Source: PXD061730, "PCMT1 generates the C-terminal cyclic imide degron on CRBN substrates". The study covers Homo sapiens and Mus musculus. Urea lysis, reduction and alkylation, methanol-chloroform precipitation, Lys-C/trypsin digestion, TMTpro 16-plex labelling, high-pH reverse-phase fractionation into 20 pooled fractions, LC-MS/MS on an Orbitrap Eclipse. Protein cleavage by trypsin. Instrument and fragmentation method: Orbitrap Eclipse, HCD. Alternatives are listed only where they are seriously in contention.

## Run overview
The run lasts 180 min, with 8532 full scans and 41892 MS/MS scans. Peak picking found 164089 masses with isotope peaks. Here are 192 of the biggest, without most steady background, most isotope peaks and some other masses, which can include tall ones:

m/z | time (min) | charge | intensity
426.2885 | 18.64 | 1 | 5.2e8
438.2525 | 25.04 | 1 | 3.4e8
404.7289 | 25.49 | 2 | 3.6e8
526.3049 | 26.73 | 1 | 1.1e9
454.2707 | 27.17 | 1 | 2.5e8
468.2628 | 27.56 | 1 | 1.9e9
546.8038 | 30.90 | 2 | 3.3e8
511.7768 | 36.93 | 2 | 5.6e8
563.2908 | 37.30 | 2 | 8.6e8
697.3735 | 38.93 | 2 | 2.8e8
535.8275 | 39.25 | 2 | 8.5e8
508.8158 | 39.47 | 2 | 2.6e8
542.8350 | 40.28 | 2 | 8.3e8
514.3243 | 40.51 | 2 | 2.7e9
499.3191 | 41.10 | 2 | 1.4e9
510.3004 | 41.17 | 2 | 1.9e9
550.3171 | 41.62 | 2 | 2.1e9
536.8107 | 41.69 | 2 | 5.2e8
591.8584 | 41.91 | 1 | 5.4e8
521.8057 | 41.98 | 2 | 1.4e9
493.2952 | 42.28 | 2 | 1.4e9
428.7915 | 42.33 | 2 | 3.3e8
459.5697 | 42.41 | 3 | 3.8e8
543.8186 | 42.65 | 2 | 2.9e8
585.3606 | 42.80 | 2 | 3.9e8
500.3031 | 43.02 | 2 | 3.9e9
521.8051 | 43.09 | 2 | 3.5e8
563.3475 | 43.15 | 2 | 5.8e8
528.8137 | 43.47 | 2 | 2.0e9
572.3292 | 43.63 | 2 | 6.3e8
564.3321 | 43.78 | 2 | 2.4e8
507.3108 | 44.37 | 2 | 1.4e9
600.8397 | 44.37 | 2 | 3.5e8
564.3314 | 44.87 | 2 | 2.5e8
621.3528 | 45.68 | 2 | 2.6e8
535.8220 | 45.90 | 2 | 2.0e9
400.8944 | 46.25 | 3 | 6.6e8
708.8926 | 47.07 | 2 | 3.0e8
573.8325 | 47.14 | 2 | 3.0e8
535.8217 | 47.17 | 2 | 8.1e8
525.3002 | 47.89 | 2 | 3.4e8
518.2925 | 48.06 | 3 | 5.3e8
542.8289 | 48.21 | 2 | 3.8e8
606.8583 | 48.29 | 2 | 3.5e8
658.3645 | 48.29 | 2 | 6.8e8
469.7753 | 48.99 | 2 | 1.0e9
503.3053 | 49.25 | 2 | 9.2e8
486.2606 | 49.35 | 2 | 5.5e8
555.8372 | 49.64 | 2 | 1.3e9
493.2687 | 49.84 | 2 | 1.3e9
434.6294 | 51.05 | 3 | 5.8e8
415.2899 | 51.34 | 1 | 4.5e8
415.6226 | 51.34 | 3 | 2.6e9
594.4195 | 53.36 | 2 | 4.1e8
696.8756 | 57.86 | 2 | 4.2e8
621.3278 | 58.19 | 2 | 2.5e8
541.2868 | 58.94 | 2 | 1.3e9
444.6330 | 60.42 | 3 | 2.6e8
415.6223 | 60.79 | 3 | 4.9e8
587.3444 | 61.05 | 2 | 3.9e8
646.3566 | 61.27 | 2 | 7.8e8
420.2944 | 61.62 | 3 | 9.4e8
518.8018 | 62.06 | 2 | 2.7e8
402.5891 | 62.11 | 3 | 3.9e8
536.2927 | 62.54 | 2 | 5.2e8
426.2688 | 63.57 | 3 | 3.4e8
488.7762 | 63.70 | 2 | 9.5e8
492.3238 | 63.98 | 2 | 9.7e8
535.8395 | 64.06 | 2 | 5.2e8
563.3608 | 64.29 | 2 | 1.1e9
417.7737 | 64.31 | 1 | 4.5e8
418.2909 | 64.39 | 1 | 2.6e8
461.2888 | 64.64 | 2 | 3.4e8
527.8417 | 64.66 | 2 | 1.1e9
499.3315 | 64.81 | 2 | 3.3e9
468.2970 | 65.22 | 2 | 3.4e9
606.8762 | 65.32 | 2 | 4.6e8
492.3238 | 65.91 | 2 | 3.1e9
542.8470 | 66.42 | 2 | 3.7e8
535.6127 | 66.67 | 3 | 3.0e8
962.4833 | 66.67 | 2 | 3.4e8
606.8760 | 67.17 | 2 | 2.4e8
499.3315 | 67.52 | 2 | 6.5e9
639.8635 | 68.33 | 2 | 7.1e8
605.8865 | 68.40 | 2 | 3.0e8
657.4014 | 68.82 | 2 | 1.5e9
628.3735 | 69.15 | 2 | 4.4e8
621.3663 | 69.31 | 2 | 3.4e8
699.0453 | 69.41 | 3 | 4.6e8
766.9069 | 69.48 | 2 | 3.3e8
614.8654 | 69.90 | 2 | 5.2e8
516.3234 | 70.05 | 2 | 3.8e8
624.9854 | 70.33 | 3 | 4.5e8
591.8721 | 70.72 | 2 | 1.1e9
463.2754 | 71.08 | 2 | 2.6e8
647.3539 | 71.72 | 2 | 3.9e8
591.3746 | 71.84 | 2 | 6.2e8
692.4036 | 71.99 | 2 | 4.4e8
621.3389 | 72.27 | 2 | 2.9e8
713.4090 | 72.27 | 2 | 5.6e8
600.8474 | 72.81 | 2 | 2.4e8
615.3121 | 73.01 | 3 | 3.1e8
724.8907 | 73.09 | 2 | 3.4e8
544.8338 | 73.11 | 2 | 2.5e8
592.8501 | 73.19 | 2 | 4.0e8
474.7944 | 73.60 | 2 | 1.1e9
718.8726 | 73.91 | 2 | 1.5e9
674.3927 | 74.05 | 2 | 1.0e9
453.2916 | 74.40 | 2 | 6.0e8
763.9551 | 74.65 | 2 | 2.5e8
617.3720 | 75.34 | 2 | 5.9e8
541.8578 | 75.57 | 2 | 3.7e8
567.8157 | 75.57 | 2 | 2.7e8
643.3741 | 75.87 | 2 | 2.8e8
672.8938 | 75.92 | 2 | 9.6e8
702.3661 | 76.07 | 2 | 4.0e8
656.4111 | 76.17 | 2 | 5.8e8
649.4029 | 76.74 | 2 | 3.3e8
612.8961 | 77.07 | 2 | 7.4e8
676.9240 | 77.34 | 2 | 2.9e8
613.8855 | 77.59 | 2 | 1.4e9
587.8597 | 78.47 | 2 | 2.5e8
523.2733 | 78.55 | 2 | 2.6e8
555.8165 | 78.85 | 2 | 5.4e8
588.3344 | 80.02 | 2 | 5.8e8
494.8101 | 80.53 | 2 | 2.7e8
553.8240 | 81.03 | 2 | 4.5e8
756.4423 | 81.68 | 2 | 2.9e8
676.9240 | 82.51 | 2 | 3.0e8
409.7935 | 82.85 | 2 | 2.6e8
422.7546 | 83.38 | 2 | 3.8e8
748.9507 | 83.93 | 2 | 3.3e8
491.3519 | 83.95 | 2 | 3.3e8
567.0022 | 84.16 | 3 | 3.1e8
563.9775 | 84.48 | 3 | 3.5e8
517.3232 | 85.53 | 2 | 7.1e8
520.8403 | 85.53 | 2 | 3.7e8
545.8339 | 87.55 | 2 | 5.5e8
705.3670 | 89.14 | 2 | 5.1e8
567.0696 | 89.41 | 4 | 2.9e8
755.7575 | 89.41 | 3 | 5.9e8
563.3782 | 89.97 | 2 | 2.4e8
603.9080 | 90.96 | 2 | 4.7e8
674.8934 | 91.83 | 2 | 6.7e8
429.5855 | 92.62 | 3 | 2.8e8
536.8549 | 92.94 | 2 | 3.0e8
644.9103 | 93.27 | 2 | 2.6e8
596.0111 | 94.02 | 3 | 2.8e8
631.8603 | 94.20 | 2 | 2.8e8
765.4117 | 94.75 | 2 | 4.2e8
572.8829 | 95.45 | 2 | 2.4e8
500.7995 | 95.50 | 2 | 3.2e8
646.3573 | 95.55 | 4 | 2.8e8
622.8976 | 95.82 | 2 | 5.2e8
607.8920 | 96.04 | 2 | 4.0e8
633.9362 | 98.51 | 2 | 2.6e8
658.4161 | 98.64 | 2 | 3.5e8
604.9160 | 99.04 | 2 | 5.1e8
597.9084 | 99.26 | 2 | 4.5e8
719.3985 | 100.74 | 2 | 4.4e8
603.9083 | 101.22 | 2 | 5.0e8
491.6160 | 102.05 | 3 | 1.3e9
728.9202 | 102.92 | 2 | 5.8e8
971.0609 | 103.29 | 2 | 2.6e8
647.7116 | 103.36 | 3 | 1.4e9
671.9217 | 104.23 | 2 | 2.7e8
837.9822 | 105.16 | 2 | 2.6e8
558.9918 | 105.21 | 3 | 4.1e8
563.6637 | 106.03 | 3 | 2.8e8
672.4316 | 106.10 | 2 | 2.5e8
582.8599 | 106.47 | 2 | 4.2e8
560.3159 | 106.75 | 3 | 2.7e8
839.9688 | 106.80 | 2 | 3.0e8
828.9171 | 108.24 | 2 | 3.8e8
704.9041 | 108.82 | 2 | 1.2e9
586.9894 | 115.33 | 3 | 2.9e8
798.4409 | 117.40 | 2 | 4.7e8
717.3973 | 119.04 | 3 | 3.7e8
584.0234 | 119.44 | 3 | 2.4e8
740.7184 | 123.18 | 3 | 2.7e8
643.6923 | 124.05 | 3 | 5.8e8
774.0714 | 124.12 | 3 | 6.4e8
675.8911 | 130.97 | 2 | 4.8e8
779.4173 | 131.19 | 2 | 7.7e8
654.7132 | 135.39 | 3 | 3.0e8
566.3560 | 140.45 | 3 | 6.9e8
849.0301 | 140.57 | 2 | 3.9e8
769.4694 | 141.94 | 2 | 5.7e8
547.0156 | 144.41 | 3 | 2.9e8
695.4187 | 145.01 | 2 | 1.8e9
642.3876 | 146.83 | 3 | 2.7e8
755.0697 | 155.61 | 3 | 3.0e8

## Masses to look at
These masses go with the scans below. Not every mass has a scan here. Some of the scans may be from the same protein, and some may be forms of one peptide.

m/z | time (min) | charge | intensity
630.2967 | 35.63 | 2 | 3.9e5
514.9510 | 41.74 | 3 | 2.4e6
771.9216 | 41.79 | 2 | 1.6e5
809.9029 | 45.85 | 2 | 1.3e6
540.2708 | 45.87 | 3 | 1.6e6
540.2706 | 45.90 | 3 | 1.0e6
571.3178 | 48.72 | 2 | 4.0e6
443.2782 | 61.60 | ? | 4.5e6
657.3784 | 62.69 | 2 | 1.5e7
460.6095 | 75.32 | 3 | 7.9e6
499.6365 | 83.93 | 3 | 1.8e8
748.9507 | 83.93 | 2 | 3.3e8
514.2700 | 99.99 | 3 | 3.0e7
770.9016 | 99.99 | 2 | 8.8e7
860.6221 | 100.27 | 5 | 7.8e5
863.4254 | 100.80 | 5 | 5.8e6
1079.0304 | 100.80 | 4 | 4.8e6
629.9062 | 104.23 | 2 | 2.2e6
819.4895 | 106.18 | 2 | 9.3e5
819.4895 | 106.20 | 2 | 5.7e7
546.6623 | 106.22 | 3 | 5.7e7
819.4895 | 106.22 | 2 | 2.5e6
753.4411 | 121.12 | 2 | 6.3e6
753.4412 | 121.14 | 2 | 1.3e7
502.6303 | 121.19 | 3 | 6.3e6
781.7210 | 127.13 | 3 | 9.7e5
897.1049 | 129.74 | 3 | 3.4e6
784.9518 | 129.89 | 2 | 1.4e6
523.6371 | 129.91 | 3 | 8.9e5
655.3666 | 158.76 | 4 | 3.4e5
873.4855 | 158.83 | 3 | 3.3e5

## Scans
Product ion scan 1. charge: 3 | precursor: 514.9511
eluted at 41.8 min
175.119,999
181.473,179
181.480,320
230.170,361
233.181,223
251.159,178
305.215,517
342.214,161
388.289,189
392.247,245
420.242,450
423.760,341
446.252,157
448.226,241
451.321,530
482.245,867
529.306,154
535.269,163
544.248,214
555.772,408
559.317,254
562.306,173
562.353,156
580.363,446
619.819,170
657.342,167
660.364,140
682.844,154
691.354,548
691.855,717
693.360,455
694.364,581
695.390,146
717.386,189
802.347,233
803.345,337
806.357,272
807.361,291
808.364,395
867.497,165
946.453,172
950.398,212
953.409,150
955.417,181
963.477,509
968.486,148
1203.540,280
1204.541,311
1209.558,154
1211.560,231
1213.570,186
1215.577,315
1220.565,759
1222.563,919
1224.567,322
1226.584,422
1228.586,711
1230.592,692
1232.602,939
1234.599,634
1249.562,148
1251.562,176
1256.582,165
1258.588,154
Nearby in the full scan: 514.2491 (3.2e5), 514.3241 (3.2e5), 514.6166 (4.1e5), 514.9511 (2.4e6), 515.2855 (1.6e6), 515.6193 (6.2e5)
Ion assignments: 305.215 (cleaved tag) | 392.247 (a1) | 420.242 (b1) | 451.321 (y1) | 482.245 (b6++) | 559.317 (b2-NH3) | 562.306 (y7++) | 562.353 (y2-H2O) | 580.363 (y2) | 660.364 (b3-NH3) | 695.390 (y3) | 717.386 (b4-NH3) | 946.453 (b6-NH3) | 963.477 (b6)
Match: [+304.2071]-DRTGNDEK[+304.2071] (firm)

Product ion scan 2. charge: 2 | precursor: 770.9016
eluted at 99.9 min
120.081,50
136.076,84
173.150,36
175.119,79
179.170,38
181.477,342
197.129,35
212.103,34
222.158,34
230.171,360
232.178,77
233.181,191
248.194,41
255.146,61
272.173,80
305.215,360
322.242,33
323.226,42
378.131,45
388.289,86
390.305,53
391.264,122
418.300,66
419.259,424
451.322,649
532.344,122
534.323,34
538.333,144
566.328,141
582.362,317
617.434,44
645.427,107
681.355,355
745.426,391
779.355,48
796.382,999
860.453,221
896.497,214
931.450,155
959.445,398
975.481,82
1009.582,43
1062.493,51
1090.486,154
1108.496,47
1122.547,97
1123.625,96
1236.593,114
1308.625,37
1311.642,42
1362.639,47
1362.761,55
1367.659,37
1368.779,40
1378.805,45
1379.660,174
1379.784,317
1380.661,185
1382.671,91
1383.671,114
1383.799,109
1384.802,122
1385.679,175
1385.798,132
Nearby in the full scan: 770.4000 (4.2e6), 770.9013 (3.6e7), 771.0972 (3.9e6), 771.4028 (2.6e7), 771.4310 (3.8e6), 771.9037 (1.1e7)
Ion assignments: 120.081 (imm. F) | 136.076 (imm. Y) | 305.215 (cleaved tag) | 378.131 (FDD internal) | 391.264 (a1) | 419.259 (b1) | 451.322 (y1) | 538.333 (a2) | 566.328 (b2) | 582.362 (y2) | 681.355 (b3) | 745.426 (y3) | 779.355 (b4-NH3) | 796.382 (b4) | 860.453 (y4) | 931.450 (a5) | 959.445 (b5) | 975.481 (y5) | 1062.493 (a6) | 1090.486 (b6) | 1122.547 (y6)
Match: [+304.2071]-NFDDYMK[+304.2071] (firm)

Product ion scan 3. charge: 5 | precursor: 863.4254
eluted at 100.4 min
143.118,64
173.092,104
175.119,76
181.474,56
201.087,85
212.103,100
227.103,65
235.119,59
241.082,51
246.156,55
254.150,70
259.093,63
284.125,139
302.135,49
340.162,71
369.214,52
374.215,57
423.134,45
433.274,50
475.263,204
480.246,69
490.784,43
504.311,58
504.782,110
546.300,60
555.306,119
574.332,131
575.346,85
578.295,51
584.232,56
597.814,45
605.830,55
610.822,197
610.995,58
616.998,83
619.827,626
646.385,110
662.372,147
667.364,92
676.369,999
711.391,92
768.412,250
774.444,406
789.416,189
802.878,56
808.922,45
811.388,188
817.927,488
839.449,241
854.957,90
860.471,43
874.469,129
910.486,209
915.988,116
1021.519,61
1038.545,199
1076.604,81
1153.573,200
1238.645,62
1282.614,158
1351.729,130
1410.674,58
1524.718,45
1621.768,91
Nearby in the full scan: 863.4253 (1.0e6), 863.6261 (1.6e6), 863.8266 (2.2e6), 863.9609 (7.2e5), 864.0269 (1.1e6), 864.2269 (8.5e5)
Ion assignments: 173.092 (TA internal) | 175.119 (y1) | 201.087 (AE internal) | 212.103 (PN internal) | 227.103 (PE internal) | 235.119 (PH internal) | 241.082 (EE-H2O internal) | 246.156 (y2) | 259.093 (EE internal) | 284.125 (PEG internal) | 302.135 (TAE internal) | 340.162 (PNQ internal) | 374.215 (y3) | 433.274 (b1) | 475.263 (y4) | 504.311 (b2) | 504.782 (b7++) | 546.300 (b8-H2O++) | 555.306 (b8++) | 574.332 (y5) | 575.346 (b3) | 578.295 (PHTEI internal) | 584.232 (PNQED internal) | 610.822 (b9-H2O++) | 619.827 (b9++) | 646.385 (b4) | 667.364 (b10-H2O++) | 676.369 (b10++) | 711.391 (y6) | 768.412 (y7) | 774.444 (b5) | 789.416 (b12++) | 802.878 (y15-NH3++) | 808.922 (b13-H2O++) | 811.388 (y15++) | 817.927 (b13++) | 839.449 (y8) | 874.469 (b14++) | 910.486 (y9) | 915.988 (b15-H2O++) | 1021.519 (y10-NH3) | 1038.545 (y10) | 1153.573 (y11) | 1238.645 (b9) | 1282.614 (y12) | 1351.729 (b10) | 1410.674 (y13) | 1524.718 (y14) | 1621.768 (y15)
Match: [+304.2071]-QAAAQPHTEIPEGITAEEAGIGDTPNQEDQAAGHVTQAR (firm)

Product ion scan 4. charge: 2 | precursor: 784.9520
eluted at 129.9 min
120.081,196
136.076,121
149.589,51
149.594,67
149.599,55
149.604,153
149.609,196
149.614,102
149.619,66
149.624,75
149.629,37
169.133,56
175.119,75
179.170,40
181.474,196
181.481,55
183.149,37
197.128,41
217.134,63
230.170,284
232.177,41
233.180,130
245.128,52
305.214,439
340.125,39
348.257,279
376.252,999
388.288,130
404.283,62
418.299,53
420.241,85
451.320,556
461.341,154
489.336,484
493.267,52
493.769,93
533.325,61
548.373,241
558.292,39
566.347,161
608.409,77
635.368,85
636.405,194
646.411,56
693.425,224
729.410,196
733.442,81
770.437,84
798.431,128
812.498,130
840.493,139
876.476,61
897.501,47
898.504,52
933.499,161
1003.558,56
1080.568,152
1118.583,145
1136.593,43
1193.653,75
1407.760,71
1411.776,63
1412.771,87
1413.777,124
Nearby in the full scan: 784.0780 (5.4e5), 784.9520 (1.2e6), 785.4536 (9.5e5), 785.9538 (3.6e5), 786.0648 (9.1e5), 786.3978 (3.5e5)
Ion assignments: 120.081 (imm. F) | 136.076 (imm. Y) | 305.214 (cleaved tag) | 348.257 (a1) | 376.252 (b1) | 451.320 (y1) | 461.341 (a2) | 489.336 (b2) | 566.347 (y2) | 608.409 (a3) | 636.405 (b3) | 693.425 (b4) | 729.410 (y3) | 812.498 (a5) | 840.493 (b5) | 876.476 (y4) | 933.499 (y5) | 1003.558 (b6) | 1080.568 (y6) | 1118.583 (b7) | 1193.653 (y7)
Match: [+304.2071]-AIFGFYDK[+304.2071] (firm)

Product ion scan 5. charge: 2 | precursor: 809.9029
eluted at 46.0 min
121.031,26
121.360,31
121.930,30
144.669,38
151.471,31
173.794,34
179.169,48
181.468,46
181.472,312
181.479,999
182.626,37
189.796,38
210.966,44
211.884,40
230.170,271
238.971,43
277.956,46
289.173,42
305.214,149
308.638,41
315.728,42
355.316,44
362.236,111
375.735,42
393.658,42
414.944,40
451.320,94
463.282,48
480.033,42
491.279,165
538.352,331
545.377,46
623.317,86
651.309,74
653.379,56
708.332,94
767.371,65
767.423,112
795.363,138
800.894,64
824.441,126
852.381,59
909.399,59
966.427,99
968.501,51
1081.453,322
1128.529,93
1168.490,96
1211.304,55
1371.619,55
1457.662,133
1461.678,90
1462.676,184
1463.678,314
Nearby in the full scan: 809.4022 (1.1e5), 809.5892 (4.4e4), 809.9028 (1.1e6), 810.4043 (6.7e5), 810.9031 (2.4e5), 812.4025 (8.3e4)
Ion assignments: 305.214 (cleaved tag) | 362.236 (b1) | 451.320 (y1) | 463.282 (a2) | 491.279 (b2) | 538.352 (y2) | 623.317 (a3) | 651.309 (b3) | 653.379 (y3) | 708.332 (b4) | 767.371 (a5) | 767.423 (y5) | 795.363 (b5) | 800.894 (p-H2O++) | 824.441 (y6) | 852.381 (b6) | 909.399 (b7) | 966.427 (b8) | 968.501 (y8) | 1081.453 (b9) | 1128.529 (y9) | 1168.490 (b10)
Match: [+304.2071]-GEC[+57.0215]GSGGGDSK[+304.2071] (firm)

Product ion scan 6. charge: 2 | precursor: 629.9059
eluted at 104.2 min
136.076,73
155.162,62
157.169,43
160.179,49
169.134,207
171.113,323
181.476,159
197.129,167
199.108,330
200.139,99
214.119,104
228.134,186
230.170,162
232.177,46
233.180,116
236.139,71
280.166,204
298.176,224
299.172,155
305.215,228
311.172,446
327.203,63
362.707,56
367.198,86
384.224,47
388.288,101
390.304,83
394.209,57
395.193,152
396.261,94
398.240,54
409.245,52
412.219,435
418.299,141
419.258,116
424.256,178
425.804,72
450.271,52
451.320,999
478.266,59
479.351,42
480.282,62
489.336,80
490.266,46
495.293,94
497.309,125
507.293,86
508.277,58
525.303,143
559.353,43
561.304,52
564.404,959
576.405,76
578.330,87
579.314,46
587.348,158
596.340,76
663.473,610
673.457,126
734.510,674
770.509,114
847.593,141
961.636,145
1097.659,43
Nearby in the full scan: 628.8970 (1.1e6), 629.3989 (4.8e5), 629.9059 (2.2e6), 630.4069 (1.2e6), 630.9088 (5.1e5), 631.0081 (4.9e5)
Ion assignments: 169.134 (PV-CO internal) | 171.113 (a2) | 197.129 (PV internal) | 199.108 (b2) | 200.139 (NL-CO internal) | 214.119 (VN internal) | 228.134 (NL internal) | 280.166 (b3-H2O) | 298.176 (b3) | 299.172 (NLA internal) | 305.215 (cleaved tag) | 311.172 (PVN internal) | 327.203 (VNL internal) | 384.224 (a4) | 394.209 (b4-H2O) | 395.193 (b4-NH3) | 398.240 (VNLA internal) | 412.219 (b4) | 424.256 (PVNL internal) | 451.320 (y1) | 495.293 (PVNLA internal) | 497.309 (a5) | 507.293 (b5-H2O) | 508.277 (b5-NH3) | 525.303 (b5) | 564.404 (y2) | 578.330 (b6-H2O) | 579.314 (b6-NH3) | 596.340 (b6) | 663.473 (y3) | 734.510 (y4) | 847.593 (y5) | 961.636 (y6)
Match: TPVNLAVLK[+304.2071] (firm)

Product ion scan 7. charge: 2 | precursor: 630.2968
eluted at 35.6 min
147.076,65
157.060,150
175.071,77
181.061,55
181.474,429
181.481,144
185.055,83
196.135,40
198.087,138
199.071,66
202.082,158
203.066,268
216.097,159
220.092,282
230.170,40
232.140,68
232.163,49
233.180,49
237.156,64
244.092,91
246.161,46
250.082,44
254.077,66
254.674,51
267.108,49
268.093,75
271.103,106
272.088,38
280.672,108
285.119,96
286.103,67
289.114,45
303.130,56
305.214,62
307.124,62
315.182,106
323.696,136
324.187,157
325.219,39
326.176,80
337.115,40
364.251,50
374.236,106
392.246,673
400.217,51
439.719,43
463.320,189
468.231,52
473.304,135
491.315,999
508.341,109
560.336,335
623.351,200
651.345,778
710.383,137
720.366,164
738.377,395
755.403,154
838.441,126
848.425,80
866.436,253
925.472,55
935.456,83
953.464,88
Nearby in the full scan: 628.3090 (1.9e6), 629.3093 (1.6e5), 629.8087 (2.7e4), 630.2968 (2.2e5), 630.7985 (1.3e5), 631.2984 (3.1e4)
Ion assignments: 147.076 (SS-CO internal) | 157.060 (SS-H2O internal) | 175.071 (SS internal) | 198.087 (SQ-H2O internal) | 202.082 (y2-H2O) | 203.066 (y2-NH3) | 216.097 (SQ internal) | 220.092 (y2) | 285.119 (SQS-H2O internal) | 289.114 (y3-H2O) | 303.130 (SQS internal) | 305.214 (cleaved tag) | 307.124 (y3) | 364.251 (a1) | 392.246 (b1) | 463.320 (a2) | 473.304 (b2-H2O) | 491.315 (b2) | 623.351 (a3) | 651.345 (b3) | 710.383 (a4) | 720.366 (b4-H2O) | 738.377 (b4) | 838.441 (a5) | 848.425 (b5-H2O) | 866.436 (b5) | 925.472 (a6) | 935.456 (b6-H2O) | 953.464 (b6)
Match: [+304.2071]-SVC[+57.0215]SQSSSN (firm)

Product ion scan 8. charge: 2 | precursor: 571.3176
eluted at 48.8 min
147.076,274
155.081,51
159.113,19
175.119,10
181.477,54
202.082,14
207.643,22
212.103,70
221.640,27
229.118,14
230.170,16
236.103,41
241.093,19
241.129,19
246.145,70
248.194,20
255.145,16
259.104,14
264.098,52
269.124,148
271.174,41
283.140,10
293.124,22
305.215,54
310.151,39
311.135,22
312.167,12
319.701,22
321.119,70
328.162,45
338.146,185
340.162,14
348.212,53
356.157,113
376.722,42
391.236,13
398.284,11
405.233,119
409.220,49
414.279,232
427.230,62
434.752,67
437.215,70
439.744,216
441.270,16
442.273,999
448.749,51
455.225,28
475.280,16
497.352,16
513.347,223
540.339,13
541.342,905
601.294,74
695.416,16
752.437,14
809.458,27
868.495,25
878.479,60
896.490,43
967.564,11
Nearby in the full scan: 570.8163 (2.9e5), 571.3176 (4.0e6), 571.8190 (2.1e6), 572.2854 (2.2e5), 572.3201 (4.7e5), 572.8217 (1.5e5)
Ion assignments: 147.076 (y1) | 155.081 (PG internal) | 202.082 (GGS internal) | 212.103 (PGG internal) | 229.118 (y2-NH3) | 246.145 (y2) | 259.104 (GGGS internal) | 269.124 (PGGG internal) | 305.215 (cleaved tag) | 348.212 (b4++) | 356.157 (PGGGS internal) | 376.722 (b5++) | 405.233 (b6++) | 414.279 (a1) | 439.744 (b7-H2O++) | 442.273 (b1) | 448.749 (b7++) | 455.225 (PGGGSV internal) | 513.347 (a2) | 541.342 (b2) | 601.294 (y7) | 695.416 (b4) | 752.437 (b5) | 809.458 (b6) | 868.495 (a7) | 878.479 (b7-H2O) | 896.490 (b7)
Match: [+304.2071]-HVPGGGSVQ (firm)

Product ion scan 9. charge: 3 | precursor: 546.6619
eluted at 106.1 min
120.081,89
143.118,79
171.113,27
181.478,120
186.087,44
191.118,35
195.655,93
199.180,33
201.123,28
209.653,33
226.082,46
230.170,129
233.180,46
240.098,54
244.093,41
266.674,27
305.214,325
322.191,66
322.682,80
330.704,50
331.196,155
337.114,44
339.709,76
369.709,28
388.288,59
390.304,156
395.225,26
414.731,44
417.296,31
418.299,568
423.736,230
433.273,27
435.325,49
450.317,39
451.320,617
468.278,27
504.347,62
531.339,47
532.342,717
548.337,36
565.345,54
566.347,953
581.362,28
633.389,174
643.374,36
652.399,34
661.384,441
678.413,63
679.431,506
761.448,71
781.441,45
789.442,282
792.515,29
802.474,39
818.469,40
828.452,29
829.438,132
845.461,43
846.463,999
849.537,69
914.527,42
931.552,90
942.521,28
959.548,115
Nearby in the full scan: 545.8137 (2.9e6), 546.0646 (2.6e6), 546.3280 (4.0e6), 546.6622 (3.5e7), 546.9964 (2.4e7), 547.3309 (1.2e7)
Ion assignments: 143.118 (GL-CO internal) | 171.113 (GL internal) | 186.087 (QG internal) | 226.082 (NE-H2O internal) | 244.093 (NE internal) | 305.214 (cleaved tag) | 390.304 (a1) | 418.299 (b1) | 451.320 (y1) | 504.347 (a2) | 532.342 (b2) | 548.337 (y2-H2O) | 566.347 (y2) | 633.389 (a3) | 643.374 (b3-H2O) | 661.384 (b3) | 679.431 (y3) | 761.448 (a4) | 789.442 (b4) | 792.515 (y4) | 818.469 (a5) | 828.452 (b5-H2O) | 829.438 (b5-NH3) | 846.463 (b5) | 849.537 (y5) | 931.552 (a6) | 942.521 (b6-NH3) | 959.548 (b6)
Match: [+304.2071]-LNEQGLLDK[+304.2071] (firm)

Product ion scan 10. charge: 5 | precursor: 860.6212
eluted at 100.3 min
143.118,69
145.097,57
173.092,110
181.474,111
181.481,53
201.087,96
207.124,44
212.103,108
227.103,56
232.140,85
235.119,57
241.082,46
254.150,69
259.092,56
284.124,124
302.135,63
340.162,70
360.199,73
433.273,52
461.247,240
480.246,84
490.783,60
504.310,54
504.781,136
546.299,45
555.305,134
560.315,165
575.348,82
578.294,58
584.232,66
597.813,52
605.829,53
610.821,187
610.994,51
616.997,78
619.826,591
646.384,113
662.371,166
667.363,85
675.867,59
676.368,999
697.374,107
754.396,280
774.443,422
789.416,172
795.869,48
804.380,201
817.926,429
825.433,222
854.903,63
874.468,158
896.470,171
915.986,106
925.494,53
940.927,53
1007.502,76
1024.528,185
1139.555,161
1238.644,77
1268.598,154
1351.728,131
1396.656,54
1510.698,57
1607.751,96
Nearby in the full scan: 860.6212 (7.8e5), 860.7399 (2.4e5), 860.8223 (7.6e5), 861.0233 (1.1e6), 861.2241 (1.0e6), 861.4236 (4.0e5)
Ion assignments: 145.097 (TA-CO internal) | 173.092 (TA internal) | 201.087 (AE internal) | 207.124 (PH-CO internal) | 212.103 (PN internal) | 227.103 (PE internal) | 232.140 (y2) | 235.119 (PH internal) | 241.082 (EE-H2O internal) | 259.092 (EE internal) | 284.124 (PEG internal) | 302.135 (TAE internal) | 340.162 (PNQ internal) | 360.199 (y3) | 433.273 (b1) | 461.247 (y4) | 504.310 (b2) | 504.781 (b7++) | 546.299 (b8-H2O++) | 555.305 (b8++) | 560.315 (y5) | 575.348 (b3) | 578.294 (PHTEI internal) | 584.232 (PNQED internal) | 610.821 (b9-H2O++) | 619.826 (b9++) | 646.384 (b4) | 667.363 (b10-H2O++) | 676.368 (b10++) | 697.374 (y6) | 754.396 (y7) | 774.443 (b5) | 789.416 (b12++) | 795.869 (y15-NH3++) | 804.380 (y15++) | 817.926 (b13++) | 825.433 (y8) | 854.903 (y16++) | 874.468 (b14++) | 896.470 (y9) | 915.986 (b15-H2O++) | 940.927 (y18++) | 1007.502 (y10-NH3) | 1024.528 (y10) | 1139.555 (y11) | 1238.644 (b9) | 1268.598 (y12) | 1351.728 (b10) | 1396.656 (y13) | 1510.698 (y14) | 1607.751 (y15)
Match: [+304.2071]-QAAAQPHTEIPEGITAEEAGIGDTPNQEDQAAGHVTQGR (firm)

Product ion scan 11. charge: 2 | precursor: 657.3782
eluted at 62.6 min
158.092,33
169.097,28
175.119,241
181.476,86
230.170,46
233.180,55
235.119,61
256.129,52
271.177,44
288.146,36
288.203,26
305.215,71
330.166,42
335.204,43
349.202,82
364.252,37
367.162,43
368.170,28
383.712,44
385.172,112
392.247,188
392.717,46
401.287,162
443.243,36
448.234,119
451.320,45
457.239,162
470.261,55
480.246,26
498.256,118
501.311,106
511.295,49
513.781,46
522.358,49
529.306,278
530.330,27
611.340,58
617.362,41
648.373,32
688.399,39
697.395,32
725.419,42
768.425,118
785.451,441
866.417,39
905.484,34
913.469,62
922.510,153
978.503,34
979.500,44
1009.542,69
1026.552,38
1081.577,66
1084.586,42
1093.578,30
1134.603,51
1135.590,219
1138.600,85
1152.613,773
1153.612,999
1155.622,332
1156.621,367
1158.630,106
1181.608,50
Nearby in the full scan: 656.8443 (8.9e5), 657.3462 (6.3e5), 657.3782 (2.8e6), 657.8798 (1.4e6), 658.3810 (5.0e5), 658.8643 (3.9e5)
Ion assignments: 158.092 (y1-NH3) | 175.119 (y1) | 256.129 (PAS internal) | 271.177 (y2-NH3) | 288.203 (y2) | 305.215 (cleaved tag) | 330.166 (SEL internal) | 349.202 (b4++) | 364.252 (a1) | 383.712 (b5-H2O++) | 385.172 (PASE internal) | 392.247 (b1) | 392.717 (b5++) | 401.287 (y3) | 448.234 (b6-H2O++) | 457.239 (b6++) | 498.256 (PASEL internal) | 501.311 (a2) | 511.295 (b2-H2O) | 513.781 (b7++) | 529.306 (b2) | 530.330 (y4) | 611.340 (PASELL internal) | 617.362 (y5) | 648.373 (p-H2O++) | 688.399 (y6) | 697.395 (b4) | 768.425 (y7-NH3) | 785.451 (y7) | 905.484 (y8-NH3) | 913.469 (b6) | 922.510 (y8) | 1026.552 (b7)
Match: [+304.2071]-SHPASELLR (firm)

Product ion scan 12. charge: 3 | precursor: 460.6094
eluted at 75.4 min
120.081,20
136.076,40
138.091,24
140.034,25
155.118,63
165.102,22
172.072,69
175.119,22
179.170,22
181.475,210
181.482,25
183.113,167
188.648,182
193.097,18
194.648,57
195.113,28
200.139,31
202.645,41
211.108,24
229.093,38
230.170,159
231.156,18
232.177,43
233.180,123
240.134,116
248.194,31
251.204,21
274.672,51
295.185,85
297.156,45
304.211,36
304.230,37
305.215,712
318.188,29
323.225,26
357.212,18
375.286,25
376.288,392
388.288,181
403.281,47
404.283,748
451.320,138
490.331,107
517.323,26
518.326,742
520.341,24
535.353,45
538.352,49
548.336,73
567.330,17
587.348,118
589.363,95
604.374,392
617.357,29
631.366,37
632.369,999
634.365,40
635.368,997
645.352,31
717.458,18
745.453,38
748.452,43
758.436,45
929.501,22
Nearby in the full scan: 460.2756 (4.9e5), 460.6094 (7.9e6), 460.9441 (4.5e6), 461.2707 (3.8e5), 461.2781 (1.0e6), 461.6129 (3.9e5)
Ion assignments: 172.072 (GN internal) | 183.113 (LD[-18.0106]-CO internal) | 211.108 (LD[-18.0106] internal) | 229.093 (GGN internal) | 305.215 (cleaved tag) | 318.188 (y3++) | 376.288 (a1) | 404.283 (b1) | 451.320 (y1) | 490.331 (a3) | 518.326 (b3) | 520.341 (y2-H2O) | 538.352 (y2) | 604.374 (a4) | 617.357 (y3-H2O) | 632.369 (b4) | 635.368 (y3) | 717.458 (a5) | 745.453 (b5) | 748.452 (y4) | 929.501 (b7)
Match: [+304.2071]-VGGNLD[-18.0106]SK[+304.2071] (good); or [+304.2071]-VGGNLDS[-18.0106]K[+304.2071] (speculative)

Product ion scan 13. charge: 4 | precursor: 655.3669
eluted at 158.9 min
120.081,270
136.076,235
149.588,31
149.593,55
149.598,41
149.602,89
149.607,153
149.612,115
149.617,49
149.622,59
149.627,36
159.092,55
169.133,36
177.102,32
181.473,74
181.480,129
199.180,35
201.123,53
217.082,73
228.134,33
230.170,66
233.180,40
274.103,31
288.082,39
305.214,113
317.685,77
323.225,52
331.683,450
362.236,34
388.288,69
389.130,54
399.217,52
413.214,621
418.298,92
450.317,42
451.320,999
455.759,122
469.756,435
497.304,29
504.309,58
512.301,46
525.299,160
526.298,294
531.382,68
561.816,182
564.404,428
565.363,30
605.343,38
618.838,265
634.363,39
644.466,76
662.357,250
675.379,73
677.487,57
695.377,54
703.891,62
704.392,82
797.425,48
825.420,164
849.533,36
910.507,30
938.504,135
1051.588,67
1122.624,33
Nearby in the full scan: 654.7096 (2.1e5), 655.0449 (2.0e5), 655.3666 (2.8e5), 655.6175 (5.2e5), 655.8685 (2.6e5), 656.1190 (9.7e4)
Ion assignments: 120.081 (imm. F) | 136.076 (imm. Y) | 217.082 (TD internal) | 228.134 (NL internal) | 274.103 (TDG internal) | 288.082 (DGD internal) | 305.214 (cleaved tag) | 331.683 (b3++) | 362.236 (b1) | 389.130 (TDGD internal) | 413.214 (b4++) | 451.320 (y1) | 469.756 (b5++) | 497.304 (a2) | 525.299 (b2) | 526.298 (b6++) | 561.816 (b7++) | 564.404 (y2) | 618.838 (b8++) | 634.363 (a3) | 662.357 (b3) | 675.379 (b9++) | 677.487 (y3) | 695.377 (b10-NH3++) | 703.891 (b10++) | 704.392 (b10++ 13C) | 797.425 (a4) | 825.420 (b4) | 849.533 (y5) | 910.507 (a5) | 938.504 (b5) | 1051.588 (b6) | 1122.624 (b7)
Match: [+304.2071]-GYHYIIANLGFTDGDLLK[+304.2071] (firm)

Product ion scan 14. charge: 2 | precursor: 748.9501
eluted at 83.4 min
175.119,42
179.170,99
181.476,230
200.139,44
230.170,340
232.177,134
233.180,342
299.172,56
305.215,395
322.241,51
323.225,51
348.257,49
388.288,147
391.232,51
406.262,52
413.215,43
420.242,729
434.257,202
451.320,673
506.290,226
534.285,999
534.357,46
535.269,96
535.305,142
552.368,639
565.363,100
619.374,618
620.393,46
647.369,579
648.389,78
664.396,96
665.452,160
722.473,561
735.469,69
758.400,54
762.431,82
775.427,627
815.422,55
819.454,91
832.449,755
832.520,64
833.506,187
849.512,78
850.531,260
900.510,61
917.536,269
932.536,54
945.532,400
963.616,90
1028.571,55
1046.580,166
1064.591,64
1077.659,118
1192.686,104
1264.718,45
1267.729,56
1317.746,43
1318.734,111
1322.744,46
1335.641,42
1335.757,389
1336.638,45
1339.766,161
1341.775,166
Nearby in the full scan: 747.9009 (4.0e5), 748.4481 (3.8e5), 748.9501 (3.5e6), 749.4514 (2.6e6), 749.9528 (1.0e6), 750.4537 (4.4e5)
Ion assignments: 305.215 (cleaved tag) | 406.262 (a1) | 434.257 (b1) | 451.320 (y1) | 535.305 (b2) | 565.363 (y2) | 620.393 (a3) | 648.389 (b3) | 735.469 (y4) | 762.431 (b4) | 819.454 (b5) | 849.512 (y5) | 932.536 (b6) | 1028.571 (b7-H2O) | 1046.580 (b7)
Match: [+304.2071]-ETINGLNK[+304.2071] (good)
Likely co-fragmented peptide: [+304.2071]-DNIQGITK[+304.2071] [z=2] - 534.285 (b2) | 552.368 (y2) | 647.369 (b3) | 665.452 (y3) | 722.473 (y4) | 775.427 (b4) | 832.449 (b5) | 850.531 (y5) | 945.532 (b6) | 963.616 (y6) | 1077.659 (y7)

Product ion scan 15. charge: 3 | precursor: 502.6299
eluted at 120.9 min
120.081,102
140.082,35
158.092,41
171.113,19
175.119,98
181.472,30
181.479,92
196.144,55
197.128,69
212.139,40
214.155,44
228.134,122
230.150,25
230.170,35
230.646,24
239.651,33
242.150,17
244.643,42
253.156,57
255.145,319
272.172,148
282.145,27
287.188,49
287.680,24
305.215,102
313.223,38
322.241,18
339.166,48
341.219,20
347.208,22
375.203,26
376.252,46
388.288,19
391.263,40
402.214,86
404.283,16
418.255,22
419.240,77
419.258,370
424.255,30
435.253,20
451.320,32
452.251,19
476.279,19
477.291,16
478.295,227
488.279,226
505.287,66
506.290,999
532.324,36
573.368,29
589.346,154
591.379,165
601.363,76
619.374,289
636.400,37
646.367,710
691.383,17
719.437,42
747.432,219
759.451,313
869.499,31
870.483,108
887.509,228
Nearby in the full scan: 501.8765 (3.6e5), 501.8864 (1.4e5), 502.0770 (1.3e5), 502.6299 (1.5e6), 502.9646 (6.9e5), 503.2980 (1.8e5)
Ion assignments: 120.081 (imm. F) | 158.092 (y1-NH3) | 171.113 (IG internal) | 175.119 (y1) | 214.155 (IQ-CO internal) | 228.134 (IGG internal) | 242.150 (IQ internal) | 255.145 (y2-NH3) | 272.172 (y2) | 305.215 (cleaved tag) | 341.219 (IGGL internal) | 375.203 (GGLF internal) | 391.263 (a1) | 402.214 (y3-NH3) | 419.240 (y3) | 419.258 (b1) | 478.295 (a2) | 488.279 (b2-H2O) | 506.290 (b2) | 532.324 (y4) | 589.346 (y5) | 591.379 (a3) | 601.363 (b3-H2O) | 619.374 (b3) | 646.367 (y6) | 719.437 (a4) | 747.432 (b4) | 759.451 (y7) | 870.483 (y8-NH3) | 887.509 (y8)
Match: [+304.2071]-NSIQIGGLFPR (firm)

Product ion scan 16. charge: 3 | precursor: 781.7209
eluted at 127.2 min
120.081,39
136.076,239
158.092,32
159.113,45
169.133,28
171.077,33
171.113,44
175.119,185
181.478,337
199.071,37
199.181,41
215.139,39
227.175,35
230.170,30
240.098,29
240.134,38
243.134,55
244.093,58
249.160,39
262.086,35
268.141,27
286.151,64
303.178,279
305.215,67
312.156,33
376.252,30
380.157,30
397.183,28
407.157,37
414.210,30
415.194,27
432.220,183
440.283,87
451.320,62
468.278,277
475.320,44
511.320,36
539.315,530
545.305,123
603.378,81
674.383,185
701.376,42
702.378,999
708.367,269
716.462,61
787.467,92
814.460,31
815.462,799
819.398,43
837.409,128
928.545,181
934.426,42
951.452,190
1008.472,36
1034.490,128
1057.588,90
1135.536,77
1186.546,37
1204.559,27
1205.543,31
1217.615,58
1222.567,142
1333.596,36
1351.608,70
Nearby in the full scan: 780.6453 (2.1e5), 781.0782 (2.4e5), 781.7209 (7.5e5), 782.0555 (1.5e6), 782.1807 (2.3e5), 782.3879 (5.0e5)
Ion assignments: 136.076 (imm. Y) | 158.092 (y1-NH3) | 175.119 (y1) | 199.181 (LL-CO internal) | 215.139 (LE-CO internal) | 227.175 (LL internal) | 243.134 (LE internal) | 244.093 (NE internal) | 262.086 (M[+15.9949]N internal) | 286.151 (y2-NH3) | 303.178 (y2) | 305.215 (cleaved tag) | 407.157 (NEY internal) | 414.210 (y3-H2O) | 415.194 (y3-NH3) | 432.220 (y3) | 440.283 (a1) | 468.278 (b1) | 511.320 (a2) | 539.315 (b2) | 545.305 (y4) | 674.383 (a3) | 702.378 (b3) | 708.367 (y5) | 787.467 (a4) | 815.462 (b4) | 819.398 (y6-H2O) | 837.409 (y6) | 928.545 (b5) | 934.426 (y7-NH3) | 951.452 (y7) | 1034.490 (y8-CH4SO) | 1057.588 (b6) | 1135.536 (y9-CH4SO) | 1222.567 (y10-CH4SO) | 1351.608 (y11-CH4SO)
Match: [+304.2071]-YAYLLESTM[+15.9949]NEYIEQR (firm)

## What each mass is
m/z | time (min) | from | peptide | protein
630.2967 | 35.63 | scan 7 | [+304.2071]-SVC[+57.0215]SQSSSN | Cdkn2aip
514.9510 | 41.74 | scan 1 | [+304.2071]-DRTGNDEK[+304.2071] | Mapt
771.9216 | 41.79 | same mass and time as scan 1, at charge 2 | [+304.2071]-DRTGNDEK[+304.2071] | Mapt
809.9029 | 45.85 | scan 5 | [+304.2071]-GEC[+57.0215]GSGGGDSK[+304.2071] | Gria2 (or a close relative)
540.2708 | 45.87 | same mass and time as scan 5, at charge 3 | [+304.2071]-GEC[+57.0215]GSGGGDSK[+304.2071] | Gria2 (or a close relative)
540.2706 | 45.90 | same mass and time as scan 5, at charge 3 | [+304.2071]-GEC[+57.0215]GSGGGDSK[+304.2071] | Gria2 (or a close relative)
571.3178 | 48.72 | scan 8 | [+304.2071]-HVPGGGSVQ | Mapt
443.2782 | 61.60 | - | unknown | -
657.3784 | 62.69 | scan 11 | [+304.2071]-SHPASELLR | Mapt
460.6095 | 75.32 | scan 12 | [+304.2071]-VGGNLD[-18.0106]SK[+304.2071] (site uncertain) | Gria2 (or a close relative)
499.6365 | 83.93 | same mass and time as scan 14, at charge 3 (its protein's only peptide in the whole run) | [+304.2071]-ETINGLNK[+304.2071] | Ngly1 (rests on one peptide)
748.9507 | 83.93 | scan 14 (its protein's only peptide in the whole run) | [+304.2071]-ETINGLNK[+304.2071] | Ngly1 (rests on one peptide)
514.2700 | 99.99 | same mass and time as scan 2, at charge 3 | [+304.2071]-NFDDYMK[+304.2071] | Fabp3 (or a close relative)
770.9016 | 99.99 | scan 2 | [+304.2071]-NFDDYMK[+304.2071] | Fabp3 (or a close relative)
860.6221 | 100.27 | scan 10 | [+304.2071]-QAAAQPHTEIPEGITAEEAGIGDTPNQEDQAAGHVTQGR | Mapt
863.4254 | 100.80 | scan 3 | [+304.2071]-QAAAQPHTEIPEGITAEEAGIGDTPNQEDQAAGHVTQAR | a variant or close relative of Mapt
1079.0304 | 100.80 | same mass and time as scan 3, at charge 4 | [+304.2071]-QAAAQPHTEIPEGITAEEAGIGDTPNQEDQAAGHVTQAR | a variant or close relative of Mapt
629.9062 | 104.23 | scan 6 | TPVNLAVLK[+304.2071] | a variant or close relative of Gria2
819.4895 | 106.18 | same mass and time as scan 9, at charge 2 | [+304.2071]-LNEQGLLDK[+304.2071] | Gria2 (or a close relative)
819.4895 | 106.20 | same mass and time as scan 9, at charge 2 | [+304.2071]-LNEQGLLDK[+304.2071] | Gria2 (or a close relative)
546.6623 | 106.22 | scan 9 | [+304.2071]-LNEQGLLDK[+304.2071] | Gria2 (or a close relative)
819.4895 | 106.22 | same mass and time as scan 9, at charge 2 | [+304.2071]-LNEQGLLDK[+304.2071] | Gria2 (or a close relative)
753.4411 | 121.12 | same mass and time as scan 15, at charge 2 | [+304.2071]-NSIQIGGLFPR | Gria2
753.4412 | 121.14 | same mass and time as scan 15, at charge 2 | [+304.2071]-NSIQIGGLFPR | Gria2
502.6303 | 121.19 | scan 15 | [+304.2071]-NSIQIGGLFPR | Gria2
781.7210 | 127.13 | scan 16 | [+304.2071]-YAYLLESTM[+15.9949]NEYIEQR | Gria2 (or a close relative)
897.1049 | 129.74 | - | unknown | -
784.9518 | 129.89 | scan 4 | [+304.2071]-AIFGFYDK[+304.2071] | Gria2
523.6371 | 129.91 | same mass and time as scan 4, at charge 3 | [+304.2071]-AIFGFYDK[+304.2071] | Gria2
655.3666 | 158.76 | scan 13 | [+304.2071]-GYHYIIANLGFTDGDLLK[+304.2071] | Gria2
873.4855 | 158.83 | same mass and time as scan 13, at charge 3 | [+304.2071]-GYHYIIANLGFTDGDLLK[+304.2071] | Gria2

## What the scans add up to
- Scans 1, 3, 8, 10 and 11: 5 peptides of Microtubule-associated protein tau (Mapt, P10637) or of its close relatives.
- Scans 4, 5, 6, 9, 12, 13, 15 and 16: 8 peptides of Glutamate receptor 2 (Gria2, P23819) or of its close relatives.